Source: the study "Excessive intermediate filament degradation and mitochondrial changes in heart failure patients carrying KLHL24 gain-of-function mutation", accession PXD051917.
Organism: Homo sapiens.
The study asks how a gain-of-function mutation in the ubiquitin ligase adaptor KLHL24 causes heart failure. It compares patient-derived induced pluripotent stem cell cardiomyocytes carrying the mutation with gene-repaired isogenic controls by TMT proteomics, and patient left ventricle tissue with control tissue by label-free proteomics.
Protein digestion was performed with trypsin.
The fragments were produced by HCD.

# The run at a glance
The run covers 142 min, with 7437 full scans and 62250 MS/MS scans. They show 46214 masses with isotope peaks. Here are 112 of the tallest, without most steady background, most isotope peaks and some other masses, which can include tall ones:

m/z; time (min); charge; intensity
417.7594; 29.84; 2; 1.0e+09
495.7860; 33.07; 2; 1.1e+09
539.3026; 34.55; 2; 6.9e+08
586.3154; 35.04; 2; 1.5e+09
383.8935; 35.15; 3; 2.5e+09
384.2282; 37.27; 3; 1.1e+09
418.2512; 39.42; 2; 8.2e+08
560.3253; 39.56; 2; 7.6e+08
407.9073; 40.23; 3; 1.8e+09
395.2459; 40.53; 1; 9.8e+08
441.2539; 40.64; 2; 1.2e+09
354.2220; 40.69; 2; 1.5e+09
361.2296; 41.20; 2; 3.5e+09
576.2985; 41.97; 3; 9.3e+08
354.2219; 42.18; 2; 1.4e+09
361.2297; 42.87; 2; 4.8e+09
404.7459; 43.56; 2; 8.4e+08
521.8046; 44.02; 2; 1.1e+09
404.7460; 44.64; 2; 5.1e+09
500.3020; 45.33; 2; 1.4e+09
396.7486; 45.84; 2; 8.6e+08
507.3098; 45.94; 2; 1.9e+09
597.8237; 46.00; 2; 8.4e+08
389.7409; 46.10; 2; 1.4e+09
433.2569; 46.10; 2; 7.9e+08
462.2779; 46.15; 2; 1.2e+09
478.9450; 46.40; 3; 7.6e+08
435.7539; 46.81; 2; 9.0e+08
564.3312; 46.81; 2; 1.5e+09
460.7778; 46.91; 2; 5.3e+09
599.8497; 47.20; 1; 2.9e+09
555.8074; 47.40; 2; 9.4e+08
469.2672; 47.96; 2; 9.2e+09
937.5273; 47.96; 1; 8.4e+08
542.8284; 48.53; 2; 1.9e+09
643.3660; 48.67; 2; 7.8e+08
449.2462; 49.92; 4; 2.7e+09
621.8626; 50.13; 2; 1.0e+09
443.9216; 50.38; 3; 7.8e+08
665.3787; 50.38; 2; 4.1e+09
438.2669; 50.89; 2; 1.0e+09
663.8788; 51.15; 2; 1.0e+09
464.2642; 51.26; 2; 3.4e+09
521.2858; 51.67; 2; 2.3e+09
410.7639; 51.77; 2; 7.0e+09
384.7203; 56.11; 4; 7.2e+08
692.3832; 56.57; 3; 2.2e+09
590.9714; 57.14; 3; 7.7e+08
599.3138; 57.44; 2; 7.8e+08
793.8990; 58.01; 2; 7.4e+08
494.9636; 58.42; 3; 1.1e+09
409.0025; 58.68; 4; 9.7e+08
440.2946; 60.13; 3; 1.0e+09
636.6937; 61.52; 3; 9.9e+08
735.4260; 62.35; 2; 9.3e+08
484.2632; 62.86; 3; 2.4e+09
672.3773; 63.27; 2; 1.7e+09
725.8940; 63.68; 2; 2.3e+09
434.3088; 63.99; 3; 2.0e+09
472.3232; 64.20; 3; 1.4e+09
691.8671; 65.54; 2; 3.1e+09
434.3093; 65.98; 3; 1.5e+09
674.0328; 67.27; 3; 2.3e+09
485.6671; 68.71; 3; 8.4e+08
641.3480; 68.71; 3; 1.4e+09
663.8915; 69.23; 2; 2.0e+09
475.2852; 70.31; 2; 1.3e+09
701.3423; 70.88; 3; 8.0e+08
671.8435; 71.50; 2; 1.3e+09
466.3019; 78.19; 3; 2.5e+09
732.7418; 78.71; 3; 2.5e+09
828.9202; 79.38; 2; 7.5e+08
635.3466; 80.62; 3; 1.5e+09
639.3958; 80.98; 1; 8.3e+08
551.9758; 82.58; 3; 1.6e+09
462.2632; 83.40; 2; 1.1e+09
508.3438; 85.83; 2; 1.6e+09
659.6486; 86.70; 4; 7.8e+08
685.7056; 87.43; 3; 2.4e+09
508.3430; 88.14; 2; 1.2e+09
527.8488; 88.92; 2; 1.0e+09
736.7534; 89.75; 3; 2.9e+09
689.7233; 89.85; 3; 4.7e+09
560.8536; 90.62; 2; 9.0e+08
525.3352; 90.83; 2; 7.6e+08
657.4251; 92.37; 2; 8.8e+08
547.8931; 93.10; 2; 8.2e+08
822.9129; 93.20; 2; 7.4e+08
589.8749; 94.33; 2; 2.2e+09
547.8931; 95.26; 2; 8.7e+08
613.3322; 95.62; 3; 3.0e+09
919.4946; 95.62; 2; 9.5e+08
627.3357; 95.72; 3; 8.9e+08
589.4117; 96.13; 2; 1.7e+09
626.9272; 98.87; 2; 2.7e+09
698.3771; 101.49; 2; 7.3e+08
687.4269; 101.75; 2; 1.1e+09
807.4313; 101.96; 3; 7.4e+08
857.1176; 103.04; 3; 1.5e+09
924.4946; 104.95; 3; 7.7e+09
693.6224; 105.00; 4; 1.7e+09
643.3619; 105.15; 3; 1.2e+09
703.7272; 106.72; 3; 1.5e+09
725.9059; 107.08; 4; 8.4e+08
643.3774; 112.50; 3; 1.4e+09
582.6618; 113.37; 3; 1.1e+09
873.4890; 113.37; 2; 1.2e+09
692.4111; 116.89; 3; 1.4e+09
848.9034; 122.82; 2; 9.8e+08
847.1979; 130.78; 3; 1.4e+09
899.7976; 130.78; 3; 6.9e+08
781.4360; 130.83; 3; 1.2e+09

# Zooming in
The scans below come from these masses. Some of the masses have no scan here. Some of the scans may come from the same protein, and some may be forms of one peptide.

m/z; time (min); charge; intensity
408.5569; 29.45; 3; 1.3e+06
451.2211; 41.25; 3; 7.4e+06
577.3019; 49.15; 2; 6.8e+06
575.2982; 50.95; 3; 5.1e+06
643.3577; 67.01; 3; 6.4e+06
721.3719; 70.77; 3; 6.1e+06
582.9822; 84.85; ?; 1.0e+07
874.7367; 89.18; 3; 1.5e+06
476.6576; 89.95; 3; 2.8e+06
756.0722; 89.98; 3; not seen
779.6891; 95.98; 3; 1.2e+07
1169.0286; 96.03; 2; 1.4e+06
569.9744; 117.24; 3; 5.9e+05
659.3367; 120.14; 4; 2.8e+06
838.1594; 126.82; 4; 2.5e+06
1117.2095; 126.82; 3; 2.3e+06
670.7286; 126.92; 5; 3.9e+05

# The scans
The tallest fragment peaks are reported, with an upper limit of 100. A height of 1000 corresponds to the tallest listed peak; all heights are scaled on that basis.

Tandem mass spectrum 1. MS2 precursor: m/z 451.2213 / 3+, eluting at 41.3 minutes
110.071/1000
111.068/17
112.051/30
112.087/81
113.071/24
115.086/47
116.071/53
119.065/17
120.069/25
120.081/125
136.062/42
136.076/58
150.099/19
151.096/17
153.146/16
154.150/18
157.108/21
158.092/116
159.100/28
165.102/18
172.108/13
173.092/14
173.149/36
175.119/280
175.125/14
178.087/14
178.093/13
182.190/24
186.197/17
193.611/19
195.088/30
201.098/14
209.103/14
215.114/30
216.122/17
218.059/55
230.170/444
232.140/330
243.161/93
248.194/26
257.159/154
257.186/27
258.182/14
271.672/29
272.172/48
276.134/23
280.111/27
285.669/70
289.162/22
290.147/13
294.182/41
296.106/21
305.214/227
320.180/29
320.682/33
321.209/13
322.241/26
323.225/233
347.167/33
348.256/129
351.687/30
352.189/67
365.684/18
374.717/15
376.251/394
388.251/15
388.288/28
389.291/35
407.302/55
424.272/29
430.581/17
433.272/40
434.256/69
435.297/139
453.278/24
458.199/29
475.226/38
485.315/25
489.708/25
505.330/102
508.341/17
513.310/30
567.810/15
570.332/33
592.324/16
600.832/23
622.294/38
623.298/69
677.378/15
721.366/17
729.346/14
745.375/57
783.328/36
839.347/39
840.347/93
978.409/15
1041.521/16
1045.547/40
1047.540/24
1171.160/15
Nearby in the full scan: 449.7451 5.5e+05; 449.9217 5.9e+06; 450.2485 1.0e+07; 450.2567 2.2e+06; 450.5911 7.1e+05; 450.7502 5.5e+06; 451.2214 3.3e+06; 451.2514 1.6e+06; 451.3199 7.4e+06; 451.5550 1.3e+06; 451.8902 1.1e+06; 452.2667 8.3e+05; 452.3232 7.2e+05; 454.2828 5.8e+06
Identified fragments: 110.071 (imm. H), 112.087 (imm. R-NH3), 120.081 (imm. F), 157.108 (y1-H2O), 158.092 (y1-NH3), 175.119 (y1), 195.088 (int(HG)), 215.114 (y2-NH3), 218.059 (int(GC[Carbamidomethyl])), 232.140 (y2), 257.159 (b2 2+), 276.134 (int(FQ)), 285.669 (b3 2+), 305.214 (cleaved tag), 347.167 (y3), 348.256 (a1), 365.684 (b4 2+), 376.251 (b1), 458.199 (y4-NH3), 475.226 (y4), 485.315 (a2), 513.310 (b2), 570.332 (b3), 622.294 (y5), 839.347 (y7)
Candidates:
1) [TMTpro]-AHGC[Carbamidomethyl]FQDGR (confident, 99%)

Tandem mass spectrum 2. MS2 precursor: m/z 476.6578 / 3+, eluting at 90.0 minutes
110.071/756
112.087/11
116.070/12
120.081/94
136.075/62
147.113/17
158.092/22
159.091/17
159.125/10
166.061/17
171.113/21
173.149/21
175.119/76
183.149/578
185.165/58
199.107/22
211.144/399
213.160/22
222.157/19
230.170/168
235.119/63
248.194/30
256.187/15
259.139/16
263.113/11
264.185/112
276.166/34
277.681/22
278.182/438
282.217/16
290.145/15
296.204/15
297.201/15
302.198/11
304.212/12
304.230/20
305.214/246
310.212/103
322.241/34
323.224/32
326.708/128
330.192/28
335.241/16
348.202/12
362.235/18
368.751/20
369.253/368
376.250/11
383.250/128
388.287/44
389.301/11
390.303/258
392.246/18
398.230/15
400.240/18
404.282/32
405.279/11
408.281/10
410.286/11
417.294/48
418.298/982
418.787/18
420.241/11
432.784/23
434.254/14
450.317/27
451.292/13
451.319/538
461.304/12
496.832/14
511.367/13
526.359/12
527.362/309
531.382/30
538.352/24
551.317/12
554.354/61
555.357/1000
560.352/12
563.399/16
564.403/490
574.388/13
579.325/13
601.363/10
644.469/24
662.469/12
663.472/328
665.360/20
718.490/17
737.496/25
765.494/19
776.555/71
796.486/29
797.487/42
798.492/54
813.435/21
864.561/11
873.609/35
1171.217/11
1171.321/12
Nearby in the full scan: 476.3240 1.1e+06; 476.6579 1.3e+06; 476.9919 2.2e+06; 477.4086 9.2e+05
Identified fragments: 110.071 (imm. H), 183.149 (int(PL-CO)), 185.165 (int(LV-CO)), 211.144 (int(PL)), 213.160 (int(LV)), 235.119 (int(HP)), 278.182 (b2 2+), 305.214 (cleaved tag), 310.212 (int(PLV)), 326.708 (b3 2+), 348.202 (int(HPL)), 383.250 (b4 2+), 390.303 (a1), 418.298 (b1), 432.784 (b5 2+), 451.319 (y1), 527.362 (a2), 555.357 (b2), 564.403 (y2), 663.472 (y3), 737.496 (a4), 765.494 (b4), 776.555 (y4), 864.561 (b5), 873.609 (y5)
Candidates:
1) [TMTpro]-LHPLVIK[TMTpro] (confident, 99%)

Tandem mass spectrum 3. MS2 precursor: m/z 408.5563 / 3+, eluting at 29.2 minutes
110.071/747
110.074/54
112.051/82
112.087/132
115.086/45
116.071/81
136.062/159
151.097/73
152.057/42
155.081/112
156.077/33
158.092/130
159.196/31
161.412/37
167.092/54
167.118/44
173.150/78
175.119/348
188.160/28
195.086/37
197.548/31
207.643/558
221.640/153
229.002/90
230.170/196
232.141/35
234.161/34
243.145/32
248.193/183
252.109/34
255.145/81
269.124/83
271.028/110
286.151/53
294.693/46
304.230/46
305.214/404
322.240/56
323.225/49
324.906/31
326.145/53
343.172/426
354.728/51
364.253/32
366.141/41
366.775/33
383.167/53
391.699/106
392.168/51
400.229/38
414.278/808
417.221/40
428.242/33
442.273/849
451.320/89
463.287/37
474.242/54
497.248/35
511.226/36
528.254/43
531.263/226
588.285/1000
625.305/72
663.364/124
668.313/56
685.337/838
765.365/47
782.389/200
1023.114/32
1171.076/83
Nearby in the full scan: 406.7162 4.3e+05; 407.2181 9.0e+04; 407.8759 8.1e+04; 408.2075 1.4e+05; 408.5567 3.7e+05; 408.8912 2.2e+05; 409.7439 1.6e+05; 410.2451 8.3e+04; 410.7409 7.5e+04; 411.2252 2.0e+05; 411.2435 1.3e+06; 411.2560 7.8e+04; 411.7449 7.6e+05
Identified fragments: 110.071 (imm. H), 112.087 (imm. R-NH3), 155.081 (int(PG)), 158.092 (y1-NH3), 175.119 (y1), 221.640 (b1 2+), 269.124 (int(PGGG)), 286.151 (y2-NH3), 305.214 (cleaved tag), 326.145 (int(PGGGG)), 343.172 (y8 2+), 383.167 (int(PGGGGG)), 391.699 (y9 2+), 414.278 (a1), 417.221 (y4), 442.273 (b1), 474.242 (y5), 531.263 (y6), 588.285 (y7), 668.313 (y8-NH3), 685.337 (y8), 765.365 (y9-NH3), 782.389 (y9)
Candidates:
1) [TMTpro]-HPPGGGGGQR (confident, 99%)

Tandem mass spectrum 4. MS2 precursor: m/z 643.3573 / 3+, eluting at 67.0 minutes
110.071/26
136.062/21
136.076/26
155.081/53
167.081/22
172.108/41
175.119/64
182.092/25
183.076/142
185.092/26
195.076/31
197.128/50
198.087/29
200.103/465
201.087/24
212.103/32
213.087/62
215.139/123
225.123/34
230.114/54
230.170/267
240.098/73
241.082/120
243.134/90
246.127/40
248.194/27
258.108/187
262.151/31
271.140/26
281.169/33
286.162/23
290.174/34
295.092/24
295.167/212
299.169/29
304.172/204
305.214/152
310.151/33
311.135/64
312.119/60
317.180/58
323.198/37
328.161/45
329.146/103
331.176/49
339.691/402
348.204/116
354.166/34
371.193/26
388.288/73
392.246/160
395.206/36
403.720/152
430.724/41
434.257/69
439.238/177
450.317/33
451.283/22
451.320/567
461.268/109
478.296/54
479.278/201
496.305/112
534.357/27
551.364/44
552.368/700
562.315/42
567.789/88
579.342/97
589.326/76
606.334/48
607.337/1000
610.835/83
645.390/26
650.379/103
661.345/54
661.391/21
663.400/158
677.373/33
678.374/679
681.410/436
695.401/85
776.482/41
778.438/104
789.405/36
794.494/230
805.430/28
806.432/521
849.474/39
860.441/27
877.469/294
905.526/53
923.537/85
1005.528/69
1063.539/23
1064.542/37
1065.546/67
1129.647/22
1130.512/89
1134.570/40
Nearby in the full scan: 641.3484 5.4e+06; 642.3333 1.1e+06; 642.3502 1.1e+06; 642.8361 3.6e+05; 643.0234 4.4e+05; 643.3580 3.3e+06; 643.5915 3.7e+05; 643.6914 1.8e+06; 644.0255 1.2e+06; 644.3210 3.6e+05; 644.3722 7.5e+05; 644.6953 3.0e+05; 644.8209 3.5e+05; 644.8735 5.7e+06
Identified fragments: 172.108 (int(QA-CO)), 200.103 (int(QA)), 215.139 (int(EL-CO)), 225.123 (int(EL-H2O)), 230.114 (int(QE-CO)), 240.098 (int(QE-H2O)), 243.134 (int(EL)), 258.108 (int(QE)), 271.140 (int(AQA)), 305.214 (cleaved tag), 311.135 (int(AQE-H2O)), 328.161 (int(QAQ)), 329.146 (int(AQE)), 371.193 (int(QEL)), 392.246 (b1), 451.283 (a2), 451.320 (y1), 461.268 (b2-H2O), 479.278 (b2), 534.357 (y2-H2O), 552.368 (y2), 579.342 (a3), 589.326 (b3-H2O), 607.337 (b3), 650.379 (a4), 661.345 (b4-NH3), 663.400 (y3-H2O), 678.374 (b4), 681.410 (y3), 776.482 (y4-H2O), 778.438 (a5), 789.405 (b5-NH3), 794.494 (y4), 806.432 (b5), 849.474 (a6), 860.441 (b6-NH3), 877.469 (b6), 905.526 (y5-H2O), 923.537 (y5), 1005.528 (b7), 1134.570 (b8)
Candidates:
1) [TMTpro]-SSQAQAQELETK[TMTpro] (confident, 99%)

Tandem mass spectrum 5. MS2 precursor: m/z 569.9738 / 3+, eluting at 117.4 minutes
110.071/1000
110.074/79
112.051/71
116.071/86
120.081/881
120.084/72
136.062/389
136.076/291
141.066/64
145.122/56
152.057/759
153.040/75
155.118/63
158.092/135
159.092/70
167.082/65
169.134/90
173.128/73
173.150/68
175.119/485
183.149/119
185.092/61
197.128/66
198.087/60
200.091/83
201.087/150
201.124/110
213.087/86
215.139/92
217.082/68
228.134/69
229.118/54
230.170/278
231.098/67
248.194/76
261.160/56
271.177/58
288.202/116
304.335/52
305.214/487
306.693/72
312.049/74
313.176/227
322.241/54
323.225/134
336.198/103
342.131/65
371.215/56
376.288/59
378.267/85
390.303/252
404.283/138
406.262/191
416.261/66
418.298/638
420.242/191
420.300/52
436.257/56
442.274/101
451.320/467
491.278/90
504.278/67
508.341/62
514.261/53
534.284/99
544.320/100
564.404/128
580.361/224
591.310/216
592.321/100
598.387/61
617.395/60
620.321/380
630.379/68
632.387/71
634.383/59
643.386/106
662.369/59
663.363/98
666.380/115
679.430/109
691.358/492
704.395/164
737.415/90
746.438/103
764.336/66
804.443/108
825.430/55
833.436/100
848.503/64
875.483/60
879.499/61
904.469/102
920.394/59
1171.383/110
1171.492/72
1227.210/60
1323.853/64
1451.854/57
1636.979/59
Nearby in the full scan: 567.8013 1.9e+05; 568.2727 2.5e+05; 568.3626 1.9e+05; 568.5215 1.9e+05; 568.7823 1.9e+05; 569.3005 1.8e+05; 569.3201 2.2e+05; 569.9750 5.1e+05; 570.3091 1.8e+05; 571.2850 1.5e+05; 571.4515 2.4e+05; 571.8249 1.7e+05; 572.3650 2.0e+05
Identified fragments: 158.092 (y1-NH3), 175.119 (y1), 271.177 (y2-NH3), 288.202 (y2), 305.214 (cleaved tag), 420.242 (b1), 491.278 (b2), 504.278 (y4), 591.310 (y5), 592.321 (a3), 620.321 (b3), 663.363 (a4), 691.358 (b4), 704.395 (y6), 804.443 (b5), 833.436 (y7), 875.483 (b6), 904.469 (y8)
Candidates:
1) [TMTpro]-N[Deamidated]AEALAELSESLR (confident, 99%)

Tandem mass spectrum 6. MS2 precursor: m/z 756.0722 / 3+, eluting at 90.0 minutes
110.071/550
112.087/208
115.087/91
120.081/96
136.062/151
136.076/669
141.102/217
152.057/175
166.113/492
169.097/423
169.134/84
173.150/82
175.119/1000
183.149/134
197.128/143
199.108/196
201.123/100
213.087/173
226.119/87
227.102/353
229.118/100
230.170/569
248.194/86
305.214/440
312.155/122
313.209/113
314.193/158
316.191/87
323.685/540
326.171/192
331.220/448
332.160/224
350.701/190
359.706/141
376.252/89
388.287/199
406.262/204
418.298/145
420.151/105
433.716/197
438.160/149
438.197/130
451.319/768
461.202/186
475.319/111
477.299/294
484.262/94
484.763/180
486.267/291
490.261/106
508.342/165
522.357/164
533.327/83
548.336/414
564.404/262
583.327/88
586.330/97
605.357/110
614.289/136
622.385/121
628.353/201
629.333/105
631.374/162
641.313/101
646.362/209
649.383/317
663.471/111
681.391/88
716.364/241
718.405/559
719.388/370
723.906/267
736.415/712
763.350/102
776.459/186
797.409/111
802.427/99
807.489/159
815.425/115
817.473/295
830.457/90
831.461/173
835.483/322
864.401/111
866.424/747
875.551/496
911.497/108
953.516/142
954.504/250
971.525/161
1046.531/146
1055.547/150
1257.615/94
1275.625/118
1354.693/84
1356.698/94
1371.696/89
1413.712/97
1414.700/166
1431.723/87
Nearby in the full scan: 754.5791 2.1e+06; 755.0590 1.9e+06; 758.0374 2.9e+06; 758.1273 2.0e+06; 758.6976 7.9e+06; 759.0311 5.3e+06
Identified fragments: 112.087 (imm. R-NH3), 136.076 (imm. Y), 166.113 (y2 2+), 175.119 (y1), 305.214 (cleaved tag), 313.209 (y2-H2O), 314.193 (y2-NH3), 323.685 (y5 2+), 326.171 (int(PLD)), 331.220 (y2), 332.160 (int(PAY)), 406.262 (b1), 461.202 (int(PAYE)), 477.299 (b2), 486.267 (y8 2+), 548.336 (b3), 628.353 (y5-H2O), 629.333 (y5-NH3), 631.374 (b4-H2O), 641.313 (int(PLDSLD)), 646.362 (y5), 649.383 (b4), 716.364 (y12 2+), 718.405 (b5-H2O), 736.415 (b5), 807.489 (a6), 817.473 (b6-H2O), 835.483 (b6), 953.516 (y8-H2O), 954.504 (y8-NH3), 971.525 (y8), 1413.712 (y12-H2O), 1414.700 (y12-NH3), 1431.723 (y12)
Candidates:
1) [TMTpro]-TAATSVPAYEPLDSLDRR (confident, 99%)

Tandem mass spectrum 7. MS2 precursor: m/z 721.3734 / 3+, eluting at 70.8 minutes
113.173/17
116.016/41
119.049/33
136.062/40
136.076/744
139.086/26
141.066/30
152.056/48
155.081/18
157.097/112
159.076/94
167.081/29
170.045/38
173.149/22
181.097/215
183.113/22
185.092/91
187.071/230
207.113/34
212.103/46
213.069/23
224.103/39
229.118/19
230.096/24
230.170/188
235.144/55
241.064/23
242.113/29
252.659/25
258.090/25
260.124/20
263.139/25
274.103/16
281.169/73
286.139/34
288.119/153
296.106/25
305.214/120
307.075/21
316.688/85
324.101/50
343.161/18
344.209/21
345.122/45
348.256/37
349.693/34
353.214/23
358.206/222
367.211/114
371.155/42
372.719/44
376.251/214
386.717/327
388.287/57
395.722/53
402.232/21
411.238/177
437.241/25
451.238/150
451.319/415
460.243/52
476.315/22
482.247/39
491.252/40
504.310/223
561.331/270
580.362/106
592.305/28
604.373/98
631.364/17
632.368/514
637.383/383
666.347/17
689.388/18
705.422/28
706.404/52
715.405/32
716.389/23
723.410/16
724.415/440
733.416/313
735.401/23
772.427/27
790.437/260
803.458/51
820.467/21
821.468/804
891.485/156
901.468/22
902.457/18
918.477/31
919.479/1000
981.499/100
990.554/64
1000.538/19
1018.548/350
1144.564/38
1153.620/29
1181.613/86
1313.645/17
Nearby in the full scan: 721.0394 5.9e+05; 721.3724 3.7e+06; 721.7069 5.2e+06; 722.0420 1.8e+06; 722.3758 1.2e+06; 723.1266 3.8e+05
Identified fragments: 136.076 (imm. Y), 141.066 (int(TG-H2O)), 157.097 (int(PS-CO)), 159.076 (int(TG)), 167.081 (int(PS-H2O)), 185.092 (int(PS)), 187.071 (int(GE)), 224.103 (int(PSG-H2O)), 229.118 (int(EV)), 230.096 (int(C[Carbamidomethyl]P-CO)), 235.144 (int(VY-CO)), 242.113 (int(PSG)), 258.090 (int(C[Carbamidomethyl]P)), 263.139 (int(VY)), 274.103 (int(SGE)), 286.139 (int(GEV)), 288.119 (int(TGE)), 296.106 (int(YC[Carbamidomethyl]-CO)), 305.214 (cleaved tag), 324.101 (int(YC[Carbamidomethyl])), 345.122 (int(C[Carbamidomethyl]PS)), 348.256 (a1), 371.155 (int(PSGE)), 376.251 (b1), 402.232 (y5-H2O 2+), 411.238 (y5 2+), 451.319 (y1), 476.315 (a2), 482.247 (y6-H2O 2+), 491.252 (y6 2+), 504.310 (b2), 561.331 (b3), 580.362 (y2), 604.373 (a4), 632.368 (b4), 637.383 (y3), 705.422 (a5), 706.404 (y4-H2O), 715.405 (b5-H2O), 716.389 (b5-NH3), 724.415 (y4), 733.416 (b5), 772.427 (b6-H2O), 790.437 (b6), 803.458 (y5-H2O), 821.468 (y5), 891.485 (a7), 901.468 (b7-H2O), 902.457 (b7-NH3), 919.479 (b7), 981.499 (y6), 990.554 (a8), 1000.538 (b8-H2O), 1018.548 (b8), 1144.564 (y7), 1153.620 (a9), 1181.613 (b9)
Candidates:
1) [TMTpro]-AQGATGEVYC[Carbamidomethyl]PSGEK[TMTpro] (confident, 99%)

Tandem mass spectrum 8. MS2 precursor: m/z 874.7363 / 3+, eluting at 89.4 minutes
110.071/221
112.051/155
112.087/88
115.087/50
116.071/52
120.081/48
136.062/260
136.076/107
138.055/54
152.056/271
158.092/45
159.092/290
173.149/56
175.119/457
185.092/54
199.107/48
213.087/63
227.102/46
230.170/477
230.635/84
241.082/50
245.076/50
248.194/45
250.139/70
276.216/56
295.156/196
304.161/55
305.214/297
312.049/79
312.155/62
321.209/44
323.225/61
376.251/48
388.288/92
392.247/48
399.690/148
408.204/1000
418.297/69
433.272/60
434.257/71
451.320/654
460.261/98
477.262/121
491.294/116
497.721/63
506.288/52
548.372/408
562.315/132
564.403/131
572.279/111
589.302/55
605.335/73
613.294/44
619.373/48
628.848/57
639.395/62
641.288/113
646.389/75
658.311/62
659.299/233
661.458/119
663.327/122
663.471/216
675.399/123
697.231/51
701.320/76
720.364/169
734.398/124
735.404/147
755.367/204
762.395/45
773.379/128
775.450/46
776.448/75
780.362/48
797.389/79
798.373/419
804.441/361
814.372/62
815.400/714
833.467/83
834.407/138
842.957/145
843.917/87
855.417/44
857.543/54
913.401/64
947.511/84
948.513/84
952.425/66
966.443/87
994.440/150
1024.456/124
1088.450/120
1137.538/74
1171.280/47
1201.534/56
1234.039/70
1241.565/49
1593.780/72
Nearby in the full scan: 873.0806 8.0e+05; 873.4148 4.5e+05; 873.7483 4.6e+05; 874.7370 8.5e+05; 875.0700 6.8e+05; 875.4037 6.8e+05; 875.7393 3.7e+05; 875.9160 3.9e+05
Identified fragments: 112.087 (imm. R-NH3), 158.092 (y1-NH3), 159.092 (imm. W), 175.119 (y1), 230.635 (y3 2+), 295.156 (y4 2+), 304.161 (y2), 305.214 (cleaved tag), 399.690 (y6-NH3 2+), 408.204 (y6 2+), 460.261 (y3), 491.294 (b1), 572.279 (y4-NH3), 589.302 (y4), 605.335 (b2), 641.288 (int(PEERE)), 701.320 (y5-NH3), 720.364 (b3), 797.389 (y6-H2O), 798.373 (y6-NH3), 815.400 (y6), 834.407 (b4), 913.401 (y7-NH3), 966.443 (a5), 994.440 (b5), 1241.565 (y10-NH3)
Candidates:
1) [TMTpro]-WNDNC[Carbamidomethyl]PSWNTIDPEERER (confident, 99%)

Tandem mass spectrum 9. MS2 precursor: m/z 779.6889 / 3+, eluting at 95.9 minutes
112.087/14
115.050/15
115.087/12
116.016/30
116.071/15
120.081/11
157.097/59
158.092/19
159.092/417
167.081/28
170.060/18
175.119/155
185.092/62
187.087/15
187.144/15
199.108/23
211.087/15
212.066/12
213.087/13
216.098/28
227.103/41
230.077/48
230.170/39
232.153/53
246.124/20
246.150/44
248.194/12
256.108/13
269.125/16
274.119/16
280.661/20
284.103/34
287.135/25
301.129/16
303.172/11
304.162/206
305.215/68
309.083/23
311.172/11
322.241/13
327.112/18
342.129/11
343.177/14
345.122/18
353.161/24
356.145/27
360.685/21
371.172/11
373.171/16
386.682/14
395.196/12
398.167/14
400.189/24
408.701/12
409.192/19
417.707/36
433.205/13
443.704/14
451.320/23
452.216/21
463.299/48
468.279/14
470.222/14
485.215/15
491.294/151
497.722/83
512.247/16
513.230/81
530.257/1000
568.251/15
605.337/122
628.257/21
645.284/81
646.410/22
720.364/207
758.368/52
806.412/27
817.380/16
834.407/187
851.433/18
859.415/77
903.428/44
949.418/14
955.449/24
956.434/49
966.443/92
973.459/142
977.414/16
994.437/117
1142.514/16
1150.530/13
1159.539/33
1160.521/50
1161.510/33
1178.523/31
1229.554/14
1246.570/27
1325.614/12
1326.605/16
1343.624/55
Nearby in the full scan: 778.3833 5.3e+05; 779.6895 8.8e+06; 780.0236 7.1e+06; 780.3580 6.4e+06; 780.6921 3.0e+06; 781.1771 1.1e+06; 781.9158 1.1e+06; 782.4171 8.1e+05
Relative to scan 8, this peptide measures about 285.14 Da lighter. Shared peaks include scan 8's b1, b2, b3, b4, b5, y1 and y2. Moved by the same mass: that scan's y6 to 530.257 (y4 here).
Identified fragments: 112.087 (imm. R-NH3), 157.097 (int(PS-CO)), 158.092 (y1-NH3), 159.092 (imm. W), 167.081 (int(PS-H2O)), 175.119 (y1), 185.092 (int(PS)), 199.108 (int(PE-CO)), 213.087 (int(DP)), 216.098 (int(NT)), 227.103 (int(PE)), 230.077 (int(ND)), 246.124 (int(SW-CO)), 256.108 (int(SW-H2O)), 274.119 (int(SW)), 287.135 (y2-NH3), 301.129 (int(WN)), 304.162 (y2), 305.215 (cleaved tag), 327.112 (int(C[Carbamidomethyl]PS-H2O)), 342.129 (int(DPE)), 345.122 (int(C[Carbamidomethyl]PS)), 356.145 (int(PEE)), 371.172 (y6-NH3 2+), 433.205 (y3), 463.299 (a1), 485.215 (int(PSWN)), 491.294 (b1), 512.247 (y4-H2O), 513.230 (y4-NH3), 530.257 (y4), 605.337 (b2), 628.257 (y5-NH3), 645.284 (y5), 720.364 (b3), 758.368 (y6), 806.412 (a4), 817.380 (b4-NH3), 834.407 (b4), 859.415 (y7), 955.449 (y8-H2O), 956.434 (y8-NH3), 966.443 (a5), 973.459 (y8), 977.414 (b5-NH3), 994.437 (b5), 1142.514 (y9-NH3), 1150.530 (a7), 1159.539 (y9), 1160.521 (b7-H2O), 1178.523 (b7), 1229.554 (y10-NH3), 1246.570 (y10), 1325.614 (y11-H2O), 1326.605 (y11-NH3), 1343.624 (y11)
Candidates:
1) [TMTpro]-WNDNC[Carbamidomethyl]PSWNTIDPEER (confident, 99%)

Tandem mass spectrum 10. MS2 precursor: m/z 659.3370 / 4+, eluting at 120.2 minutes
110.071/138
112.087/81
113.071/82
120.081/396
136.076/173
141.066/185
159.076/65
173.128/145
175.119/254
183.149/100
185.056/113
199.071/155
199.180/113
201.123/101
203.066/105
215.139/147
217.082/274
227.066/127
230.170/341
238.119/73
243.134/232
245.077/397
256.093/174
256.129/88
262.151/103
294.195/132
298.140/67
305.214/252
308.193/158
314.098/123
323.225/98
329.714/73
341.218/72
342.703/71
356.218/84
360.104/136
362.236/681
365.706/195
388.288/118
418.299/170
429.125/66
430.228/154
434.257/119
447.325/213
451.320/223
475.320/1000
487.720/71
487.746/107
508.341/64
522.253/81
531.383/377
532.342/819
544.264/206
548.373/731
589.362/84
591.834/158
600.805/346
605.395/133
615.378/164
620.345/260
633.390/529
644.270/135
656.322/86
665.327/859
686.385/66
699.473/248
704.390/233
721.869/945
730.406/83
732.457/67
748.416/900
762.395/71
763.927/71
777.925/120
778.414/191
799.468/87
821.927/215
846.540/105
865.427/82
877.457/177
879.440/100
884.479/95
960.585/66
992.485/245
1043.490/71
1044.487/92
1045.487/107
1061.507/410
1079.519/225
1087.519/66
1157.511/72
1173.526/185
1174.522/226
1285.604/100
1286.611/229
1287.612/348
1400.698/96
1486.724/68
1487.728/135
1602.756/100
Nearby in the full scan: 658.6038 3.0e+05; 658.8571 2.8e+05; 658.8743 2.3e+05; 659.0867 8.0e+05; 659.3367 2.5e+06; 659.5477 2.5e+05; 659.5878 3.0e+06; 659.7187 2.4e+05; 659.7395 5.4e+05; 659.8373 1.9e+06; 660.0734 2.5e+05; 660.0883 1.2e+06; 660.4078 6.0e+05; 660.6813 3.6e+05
Identified fragments: 112.087 (imm. R-NH3), 175.119 (y1), 305.214 (cleaved tag), 418.299 (b1), 447.325 (a2), 475.320 (b2), 532.342 (b3), 778.414 (y13 2+), 821.927 (y14 2+), 1043.490 (y20-NH3 2+), 1079.519 (b10)
Candidates:
1) [TMTpro]-LGGSGGSN[Deamidated]GSSSGK[TMTpro]TDSGGGSRR (tentative, 60%)
2) another sequence or form (tentative, 40%)

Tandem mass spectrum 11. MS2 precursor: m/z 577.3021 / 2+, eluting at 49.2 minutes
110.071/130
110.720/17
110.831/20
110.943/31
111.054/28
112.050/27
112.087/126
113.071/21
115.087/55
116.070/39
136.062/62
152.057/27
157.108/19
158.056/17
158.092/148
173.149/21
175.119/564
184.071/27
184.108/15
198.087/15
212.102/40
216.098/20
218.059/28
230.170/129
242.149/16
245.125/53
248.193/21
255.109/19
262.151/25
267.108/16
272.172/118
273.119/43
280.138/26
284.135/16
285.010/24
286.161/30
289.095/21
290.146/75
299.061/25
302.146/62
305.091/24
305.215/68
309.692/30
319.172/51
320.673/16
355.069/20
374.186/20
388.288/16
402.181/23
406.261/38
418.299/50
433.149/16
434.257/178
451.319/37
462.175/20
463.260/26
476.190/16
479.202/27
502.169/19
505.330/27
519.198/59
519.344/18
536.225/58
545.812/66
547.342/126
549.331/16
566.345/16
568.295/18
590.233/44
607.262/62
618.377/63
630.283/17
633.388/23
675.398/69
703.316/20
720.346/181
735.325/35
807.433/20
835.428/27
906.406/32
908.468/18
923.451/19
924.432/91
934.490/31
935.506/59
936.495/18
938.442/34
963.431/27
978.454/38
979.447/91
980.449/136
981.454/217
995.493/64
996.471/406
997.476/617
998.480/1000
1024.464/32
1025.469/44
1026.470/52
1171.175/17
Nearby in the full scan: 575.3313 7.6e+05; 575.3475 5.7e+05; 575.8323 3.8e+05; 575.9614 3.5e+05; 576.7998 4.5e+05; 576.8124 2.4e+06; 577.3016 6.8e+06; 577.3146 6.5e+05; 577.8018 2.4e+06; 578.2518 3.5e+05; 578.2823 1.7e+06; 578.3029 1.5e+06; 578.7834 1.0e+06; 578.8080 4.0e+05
Identified fragments: 112.087 (imm. R-NH3), 157.108 (y1-H2O), 158.092 (y1-NH3), 175.119 (y1), 242.149 (int(LAG)), 245.125 (y2-NH3), 262.151 (y2), 289.095 (int(AGC[Carbamidomethyl])), 302.146 (y3-NH3), 305.091 (int(C[Carbamidomethyl]GS)), 305.215 (cleaved tag), 319.172 (y3), 402.181 (int(LAGC[Carbamidomethyl])), 406.261 (a1), 434.257 (b1), 462.175 (y4-NH3), 479.202 (y4), 519.198 (y5-NH3), 519.344 (a2), 536.225 (y5), 547.342 (b2), 568.295 (p-H2O 2+), 590.233 (y6-NH3), 607.262 (y6), 618.377 (b3), 675.398 (b4), 703.316 (y7-NH3), 720.346 (y7), 807.433 (a5), 835.428 (b5)
Candidates:
1) [TMTpro]-ELAGC[Carbamidomethyl]GSR (confident, 99%)

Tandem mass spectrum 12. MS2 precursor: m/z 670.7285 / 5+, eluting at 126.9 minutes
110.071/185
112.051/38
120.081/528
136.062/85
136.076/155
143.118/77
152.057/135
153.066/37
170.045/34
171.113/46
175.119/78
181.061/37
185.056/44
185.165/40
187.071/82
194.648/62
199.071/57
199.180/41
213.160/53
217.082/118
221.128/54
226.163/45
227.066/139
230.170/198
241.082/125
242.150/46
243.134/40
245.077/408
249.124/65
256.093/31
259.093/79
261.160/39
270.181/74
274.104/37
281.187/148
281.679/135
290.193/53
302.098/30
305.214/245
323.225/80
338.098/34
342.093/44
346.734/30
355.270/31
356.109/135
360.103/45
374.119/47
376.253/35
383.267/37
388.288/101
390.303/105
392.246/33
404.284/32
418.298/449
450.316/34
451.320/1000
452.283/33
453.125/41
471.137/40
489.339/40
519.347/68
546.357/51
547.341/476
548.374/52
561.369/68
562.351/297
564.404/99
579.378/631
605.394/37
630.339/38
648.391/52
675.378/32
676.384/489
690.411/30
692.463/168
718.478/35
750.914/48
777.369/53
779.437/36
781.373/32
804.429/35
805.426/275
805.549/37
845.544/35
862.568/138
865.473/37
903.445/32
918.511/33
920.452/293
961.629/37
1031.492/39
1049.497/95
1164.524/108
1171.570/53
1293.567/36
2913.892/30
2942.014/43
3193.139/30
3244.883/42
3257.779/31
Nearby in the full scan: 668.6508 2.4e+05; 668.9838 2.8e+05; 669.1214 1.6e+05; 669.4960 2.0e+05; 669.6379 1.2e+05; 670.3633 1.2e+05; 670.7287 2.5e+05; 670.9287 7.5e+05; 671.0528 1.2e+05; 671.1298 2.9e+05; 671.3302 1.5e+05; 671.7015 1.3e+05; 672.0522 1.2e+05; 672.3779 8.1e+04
Identified fragments: 120.081 (imm. F), 143.118 (int(GL-CO)), 171.113 (int(GL)), 185.165 (int(LV-CO)), 187.071 (int(GE)), 199.071 (int(ES-H2O)), 213.160 (int(LV)), 217.082 (int(ES)), 221.128 (int(TF-CO)), 226.163 (y1 2+), 227.066 (int(ED-H2O)), 241.082 (int(EE-H2O)), 242.150 (int(IQ)), 245.077 (int(ED)), 249.124 (int(TF)), 256.093 (int(GES-H2O)), 259.093 (int(EE)), 261.160 (int(FL)), 270.181 (int(LVG)), 274.104 (int(GES)), 281.679 (y2-NH3 2+), 290.193 (y2 2+), 302.098 (int(EDG)), 305.214 (cleaved tag), 342.093 (int(DED-H2O)), 346.734 (y3 2+), 356.109 (int(EED-H2O)), 360.103 (int(DED)), 374.119 (int(EED)), 383.267 (int(LVGL)), 390.303 (a1), 418.298 (b1), 451.320 (y1), 519.347 (a2), 547.341 (b2), 561.369 (y2-H2O), 562.351 (y2-NH3), 579.378 (y2), 648.391 (a3), 676.384 (b3), 692.463 (y3), 805.426 (b4), 805.549 (y4), 845.544 (y5-NH3), 862.568 (y5), 920.452 (b5), 961.629 (y6), 1031.492 (b6-H2O), 1049.497 (b6), 1164.524 (b7), 1293.567 (b8)
Candidates:
1) [TMTpro]-LEEEDEDEEDGESGC[Carbamidomethyl]TFLVGLIQK[TMTpro] (confident, 99%)

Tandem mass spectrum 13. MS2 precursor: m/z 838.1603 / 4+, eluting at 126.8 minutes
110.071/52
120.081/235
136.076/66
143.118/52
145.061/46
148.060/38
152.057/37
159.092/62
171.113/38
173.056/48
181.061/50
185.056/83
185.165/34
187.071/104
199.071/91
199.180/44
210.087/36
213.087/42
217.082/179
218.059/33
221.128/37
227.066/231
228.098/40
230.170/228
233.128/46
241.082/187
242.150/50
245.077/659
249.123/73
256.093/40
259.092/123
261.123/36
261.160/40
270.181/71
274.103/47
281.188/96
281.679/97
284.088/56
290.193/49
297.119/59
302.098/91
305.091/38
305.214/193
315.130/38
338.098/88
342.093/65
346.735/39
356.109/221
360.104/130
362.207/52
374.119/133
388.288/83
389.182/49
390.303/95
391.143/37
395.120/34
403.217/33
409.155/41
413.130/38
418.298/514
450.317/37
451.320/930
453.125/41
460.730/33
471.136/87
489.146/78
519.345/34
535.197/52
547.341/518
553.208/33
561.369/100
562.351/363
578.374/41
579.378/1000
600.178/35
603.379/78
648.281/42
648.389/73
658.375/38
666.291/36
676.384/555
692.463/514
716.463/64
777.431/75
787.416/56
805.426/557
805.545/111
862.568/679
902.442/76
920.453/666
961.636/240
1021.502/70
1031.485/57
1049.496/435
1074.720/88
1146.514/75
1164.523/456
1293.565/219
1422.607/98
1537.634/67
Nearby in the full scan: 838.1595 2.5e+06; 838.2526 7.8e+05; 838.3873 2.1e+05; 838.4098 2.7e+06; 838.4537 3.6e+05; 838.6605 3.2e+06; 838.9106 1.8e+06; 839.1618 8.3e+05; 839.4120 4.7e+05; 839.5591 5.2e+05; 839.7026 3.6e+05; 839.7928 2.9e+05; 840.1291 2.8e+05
The same neutral mass as scan 12, in a different charge state and at about the same time. Recurring here: scan 12's y1, y2, y2 2+, y3, y3 2+, y4, y5 and y6.
Identified fragments: 120.081 (imm. F), 143.118 (int(GL-CO)), 145.061 (int(SG)), 171.113 (int(GL)), 173.056 (int(DG)), 187.071 (int(GE)), 199.071 (int(ES-H2O)), 217.082 (int(ES)), 218.059 (int(GC[Carbamidomethyl])), 221.128 (int(TF-CO)), 227.066 (int(ED-H2O)), 241.082 (int(EE-H2O)), 242.150 (int(IQ)), 245.077 (int(ED)), 249.123 (int(TF)), 256.093 (int(GES-H2O)), 259.092 (int(EE)), 261.160 (int(FL)), 270.181 (int(LVG)), 274.103 (int(GES)), 281.679 (y2-NH3 2+), 284.088 (int(EDG-H2O)), 290.193 (y2 2+), 302.098 (int(EDG)), 305.091 (int(SGC[Carbamidomethyl])), 305.214 (cleaved tag), 342.093 (int(DED-H2O)), 346.735 (y3 2+), 356.109 (int(EED-H2O)), 360.104 (int(DED)), 362.207 (int(TFL)), 374.119 (int(EED)), 390.303 (a1), 391.143 (int(C[Carbamidomethyl]TF-H2O)), 409.155 (int(C[Carbamidomethyl]TF)), 418.298 (b1), 451.320 (y1), 489.146 (int(EDED)), 519.345 (a2), 547.341 (b2), 561.369 (y2-H2O), 562.351 (y2-NH3), 579.378 (y2), 648.389 (a3), 658.375 (b3-H2O), 676.384 (b3), 692.463 (y3), 777.431 (a4), 787.416 (b4-H2O), 805.426 (b4), 805.545 (y4), 862.568 (y5), 902.442 (b5-H2O), 920.453 (b5), 961.636 (y6), 1021.502 (a6), 1031.485 (b6-H2O), 1049.496 (b6), 1074.720 (y7), 1146.514 (b7-H2O), 1164.523 (b7), 1293.565 (b8), 1422.607 (b9), 1537.634 (b10)
Candidates:
1) [TMTpro]-LEEEDEDEEDGESGC[Carbamidomethyl]TFLVGLIQK[TMTpro] (confident, 99%)

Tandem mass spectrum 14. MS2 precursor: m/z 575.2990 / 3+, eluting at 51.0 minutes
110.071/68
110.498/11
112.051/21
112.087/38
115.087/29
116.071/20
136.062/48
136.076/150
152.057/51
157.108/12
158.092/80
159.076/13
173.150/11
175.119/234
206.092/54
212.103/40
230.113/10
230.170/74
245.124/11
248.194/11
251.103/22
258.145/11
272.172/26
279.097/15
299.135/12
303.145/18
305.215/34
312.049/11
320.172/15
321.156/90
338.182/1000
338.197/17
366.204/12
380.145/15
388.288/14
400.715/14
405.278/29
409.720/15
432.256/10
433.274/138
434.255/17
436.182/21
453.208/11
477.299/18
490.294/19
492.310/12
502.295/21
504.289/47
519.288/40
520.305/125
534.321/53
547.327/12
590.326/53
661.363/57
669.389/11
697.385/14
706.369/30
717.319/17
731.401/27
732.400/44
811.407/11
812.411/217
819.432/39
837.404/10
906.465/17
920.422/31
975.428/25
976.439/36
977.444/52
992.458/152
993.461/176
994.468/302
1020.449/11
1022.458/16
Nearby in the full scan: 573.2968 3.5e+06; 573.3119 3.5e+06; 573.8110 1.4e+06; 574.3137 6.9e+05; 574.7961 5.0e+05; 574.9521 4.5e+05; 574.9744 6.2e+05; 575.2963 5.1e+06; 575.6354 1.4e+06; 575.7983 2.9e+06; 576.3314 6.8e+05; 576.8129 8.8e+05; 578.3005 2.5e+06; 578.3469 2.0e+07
Identified fragments: 112.087 (imm. R-NH3), 157.108 (y1-H2O), 158.092 (y1-NH3), 175.119 (y1), 212.103 (int(SAA-H2O)), 230.113 (int(SAA)), 245.124 (y2-NH3), 258.145 (int(ASV)), 299.135 (int(SPN)), 305.215 (cleaved tag), 405.278 (a1), 432.256 (y4), 433.274 (b1), 492.310 (a2), 502.295 (b2-H2O), 519.288 (y5), 520.305 (b2), 590.326 (y6), 661.363 (y7), 731.401 (b4), 732.400 (y8), 819.432 (y9), 906.465 (y10)
Candidates:
1) [TMTpro]-QSPNSSSAAASVASR (confident, 99%)

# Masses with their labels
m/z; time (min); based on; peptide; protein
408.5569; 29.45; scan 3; [TMTpro]-HPPGGGGGQR; RBM15
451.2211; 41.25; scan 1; [TMTpro]-AHGC[Carbamidomethyl]FQDGR; IRF2BPL
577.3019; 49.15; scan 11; [TMTpro]-ELAGC[Carbamidomethyl]GSR; NADK2
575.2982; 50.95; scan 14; [TMTpro]-QSPNSSSAAASVASR; IRF2BPL
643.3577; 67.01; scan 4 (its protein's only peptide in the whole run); [TMTpro]-SSQAQAQELETK[TMTpro]; SLC29A2 (rests on one peptide)
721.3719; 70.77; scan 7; [TMTpro]-AQGATGEVYC[Carbamidomethyl]PSGEK[TMTpro]; IRF2BPL
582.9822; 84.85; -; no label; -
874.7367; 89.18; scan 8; [TMTpro]-WNDNC[Carbamidomethyl]PSWNTIDPEERER; CAPN2
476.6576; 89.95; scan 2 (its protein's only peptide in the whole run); [TMTpro]-LHPLVIK[TMTpro]; C6orf89 (rests on one peptide)
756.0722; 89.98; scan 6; [TMTpro]-TAATSVPAYEPLDSLDRR; RBM15
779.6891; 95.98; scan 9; [TMTpro]-WNDNC[Carbamidomethyl]PSWNTIDPEER; CAPN2
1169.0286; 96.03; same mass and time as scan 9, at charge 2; [TMTpro]-WNDNC[Carbamidomethyl]PSWNTIDPEER; CAPN2
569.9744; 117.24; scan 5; [TMTpro]-N[Deamidated]AEALAELSESLR; IRF2BPL
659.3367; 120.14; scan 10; [TMTpro]-LGGSGGSN[Deamidated]GSSSGK[TMTpro]TDSGGGSRR (uncertain); RBM15, if the peptide is right
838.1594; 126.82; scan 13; [TMTpro]-LEEEDEDEEDGESGC[Carbamidomethyl]TFLVGLIQK[TMTpro]; CAPN2
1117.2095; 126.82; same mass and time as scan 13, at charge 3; [TMTpro]-LEEEDEDEEDGESGC[Carbamidomethyl]TFLVGLIQK[TMTpro]; CAPN2
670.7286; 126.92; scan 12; [TMTpro]-LEEEDEDEEDGESGC[Carbamidomethyl]TFLVGLIQK[TMTpro]; CAPN2

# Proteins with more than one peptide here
- Scans 1, 5, 7 and 14: 4 peptides of Probable E3 ubiquitin-protein ligase IRF2BPL (IRF2BPL, Q9H1B7). These scans cover residues 60-68, 214-228, 350-362 and 749-763 of its 796 residues.
- Scans 3 and 6: 2 peptides of RNA-binding protein 15 (RBM15, Q96T37). These scans cover residues 282-291 and 600-617 of its 977 residues. Scan 10 may belong here too.
- Scans 8, 9, 12 and 13: 3 peptides of Calpain-2 catalytic subunit (CAPN2, P17655). These scans cover residues 297-314 and 391-414 of its 700 residues.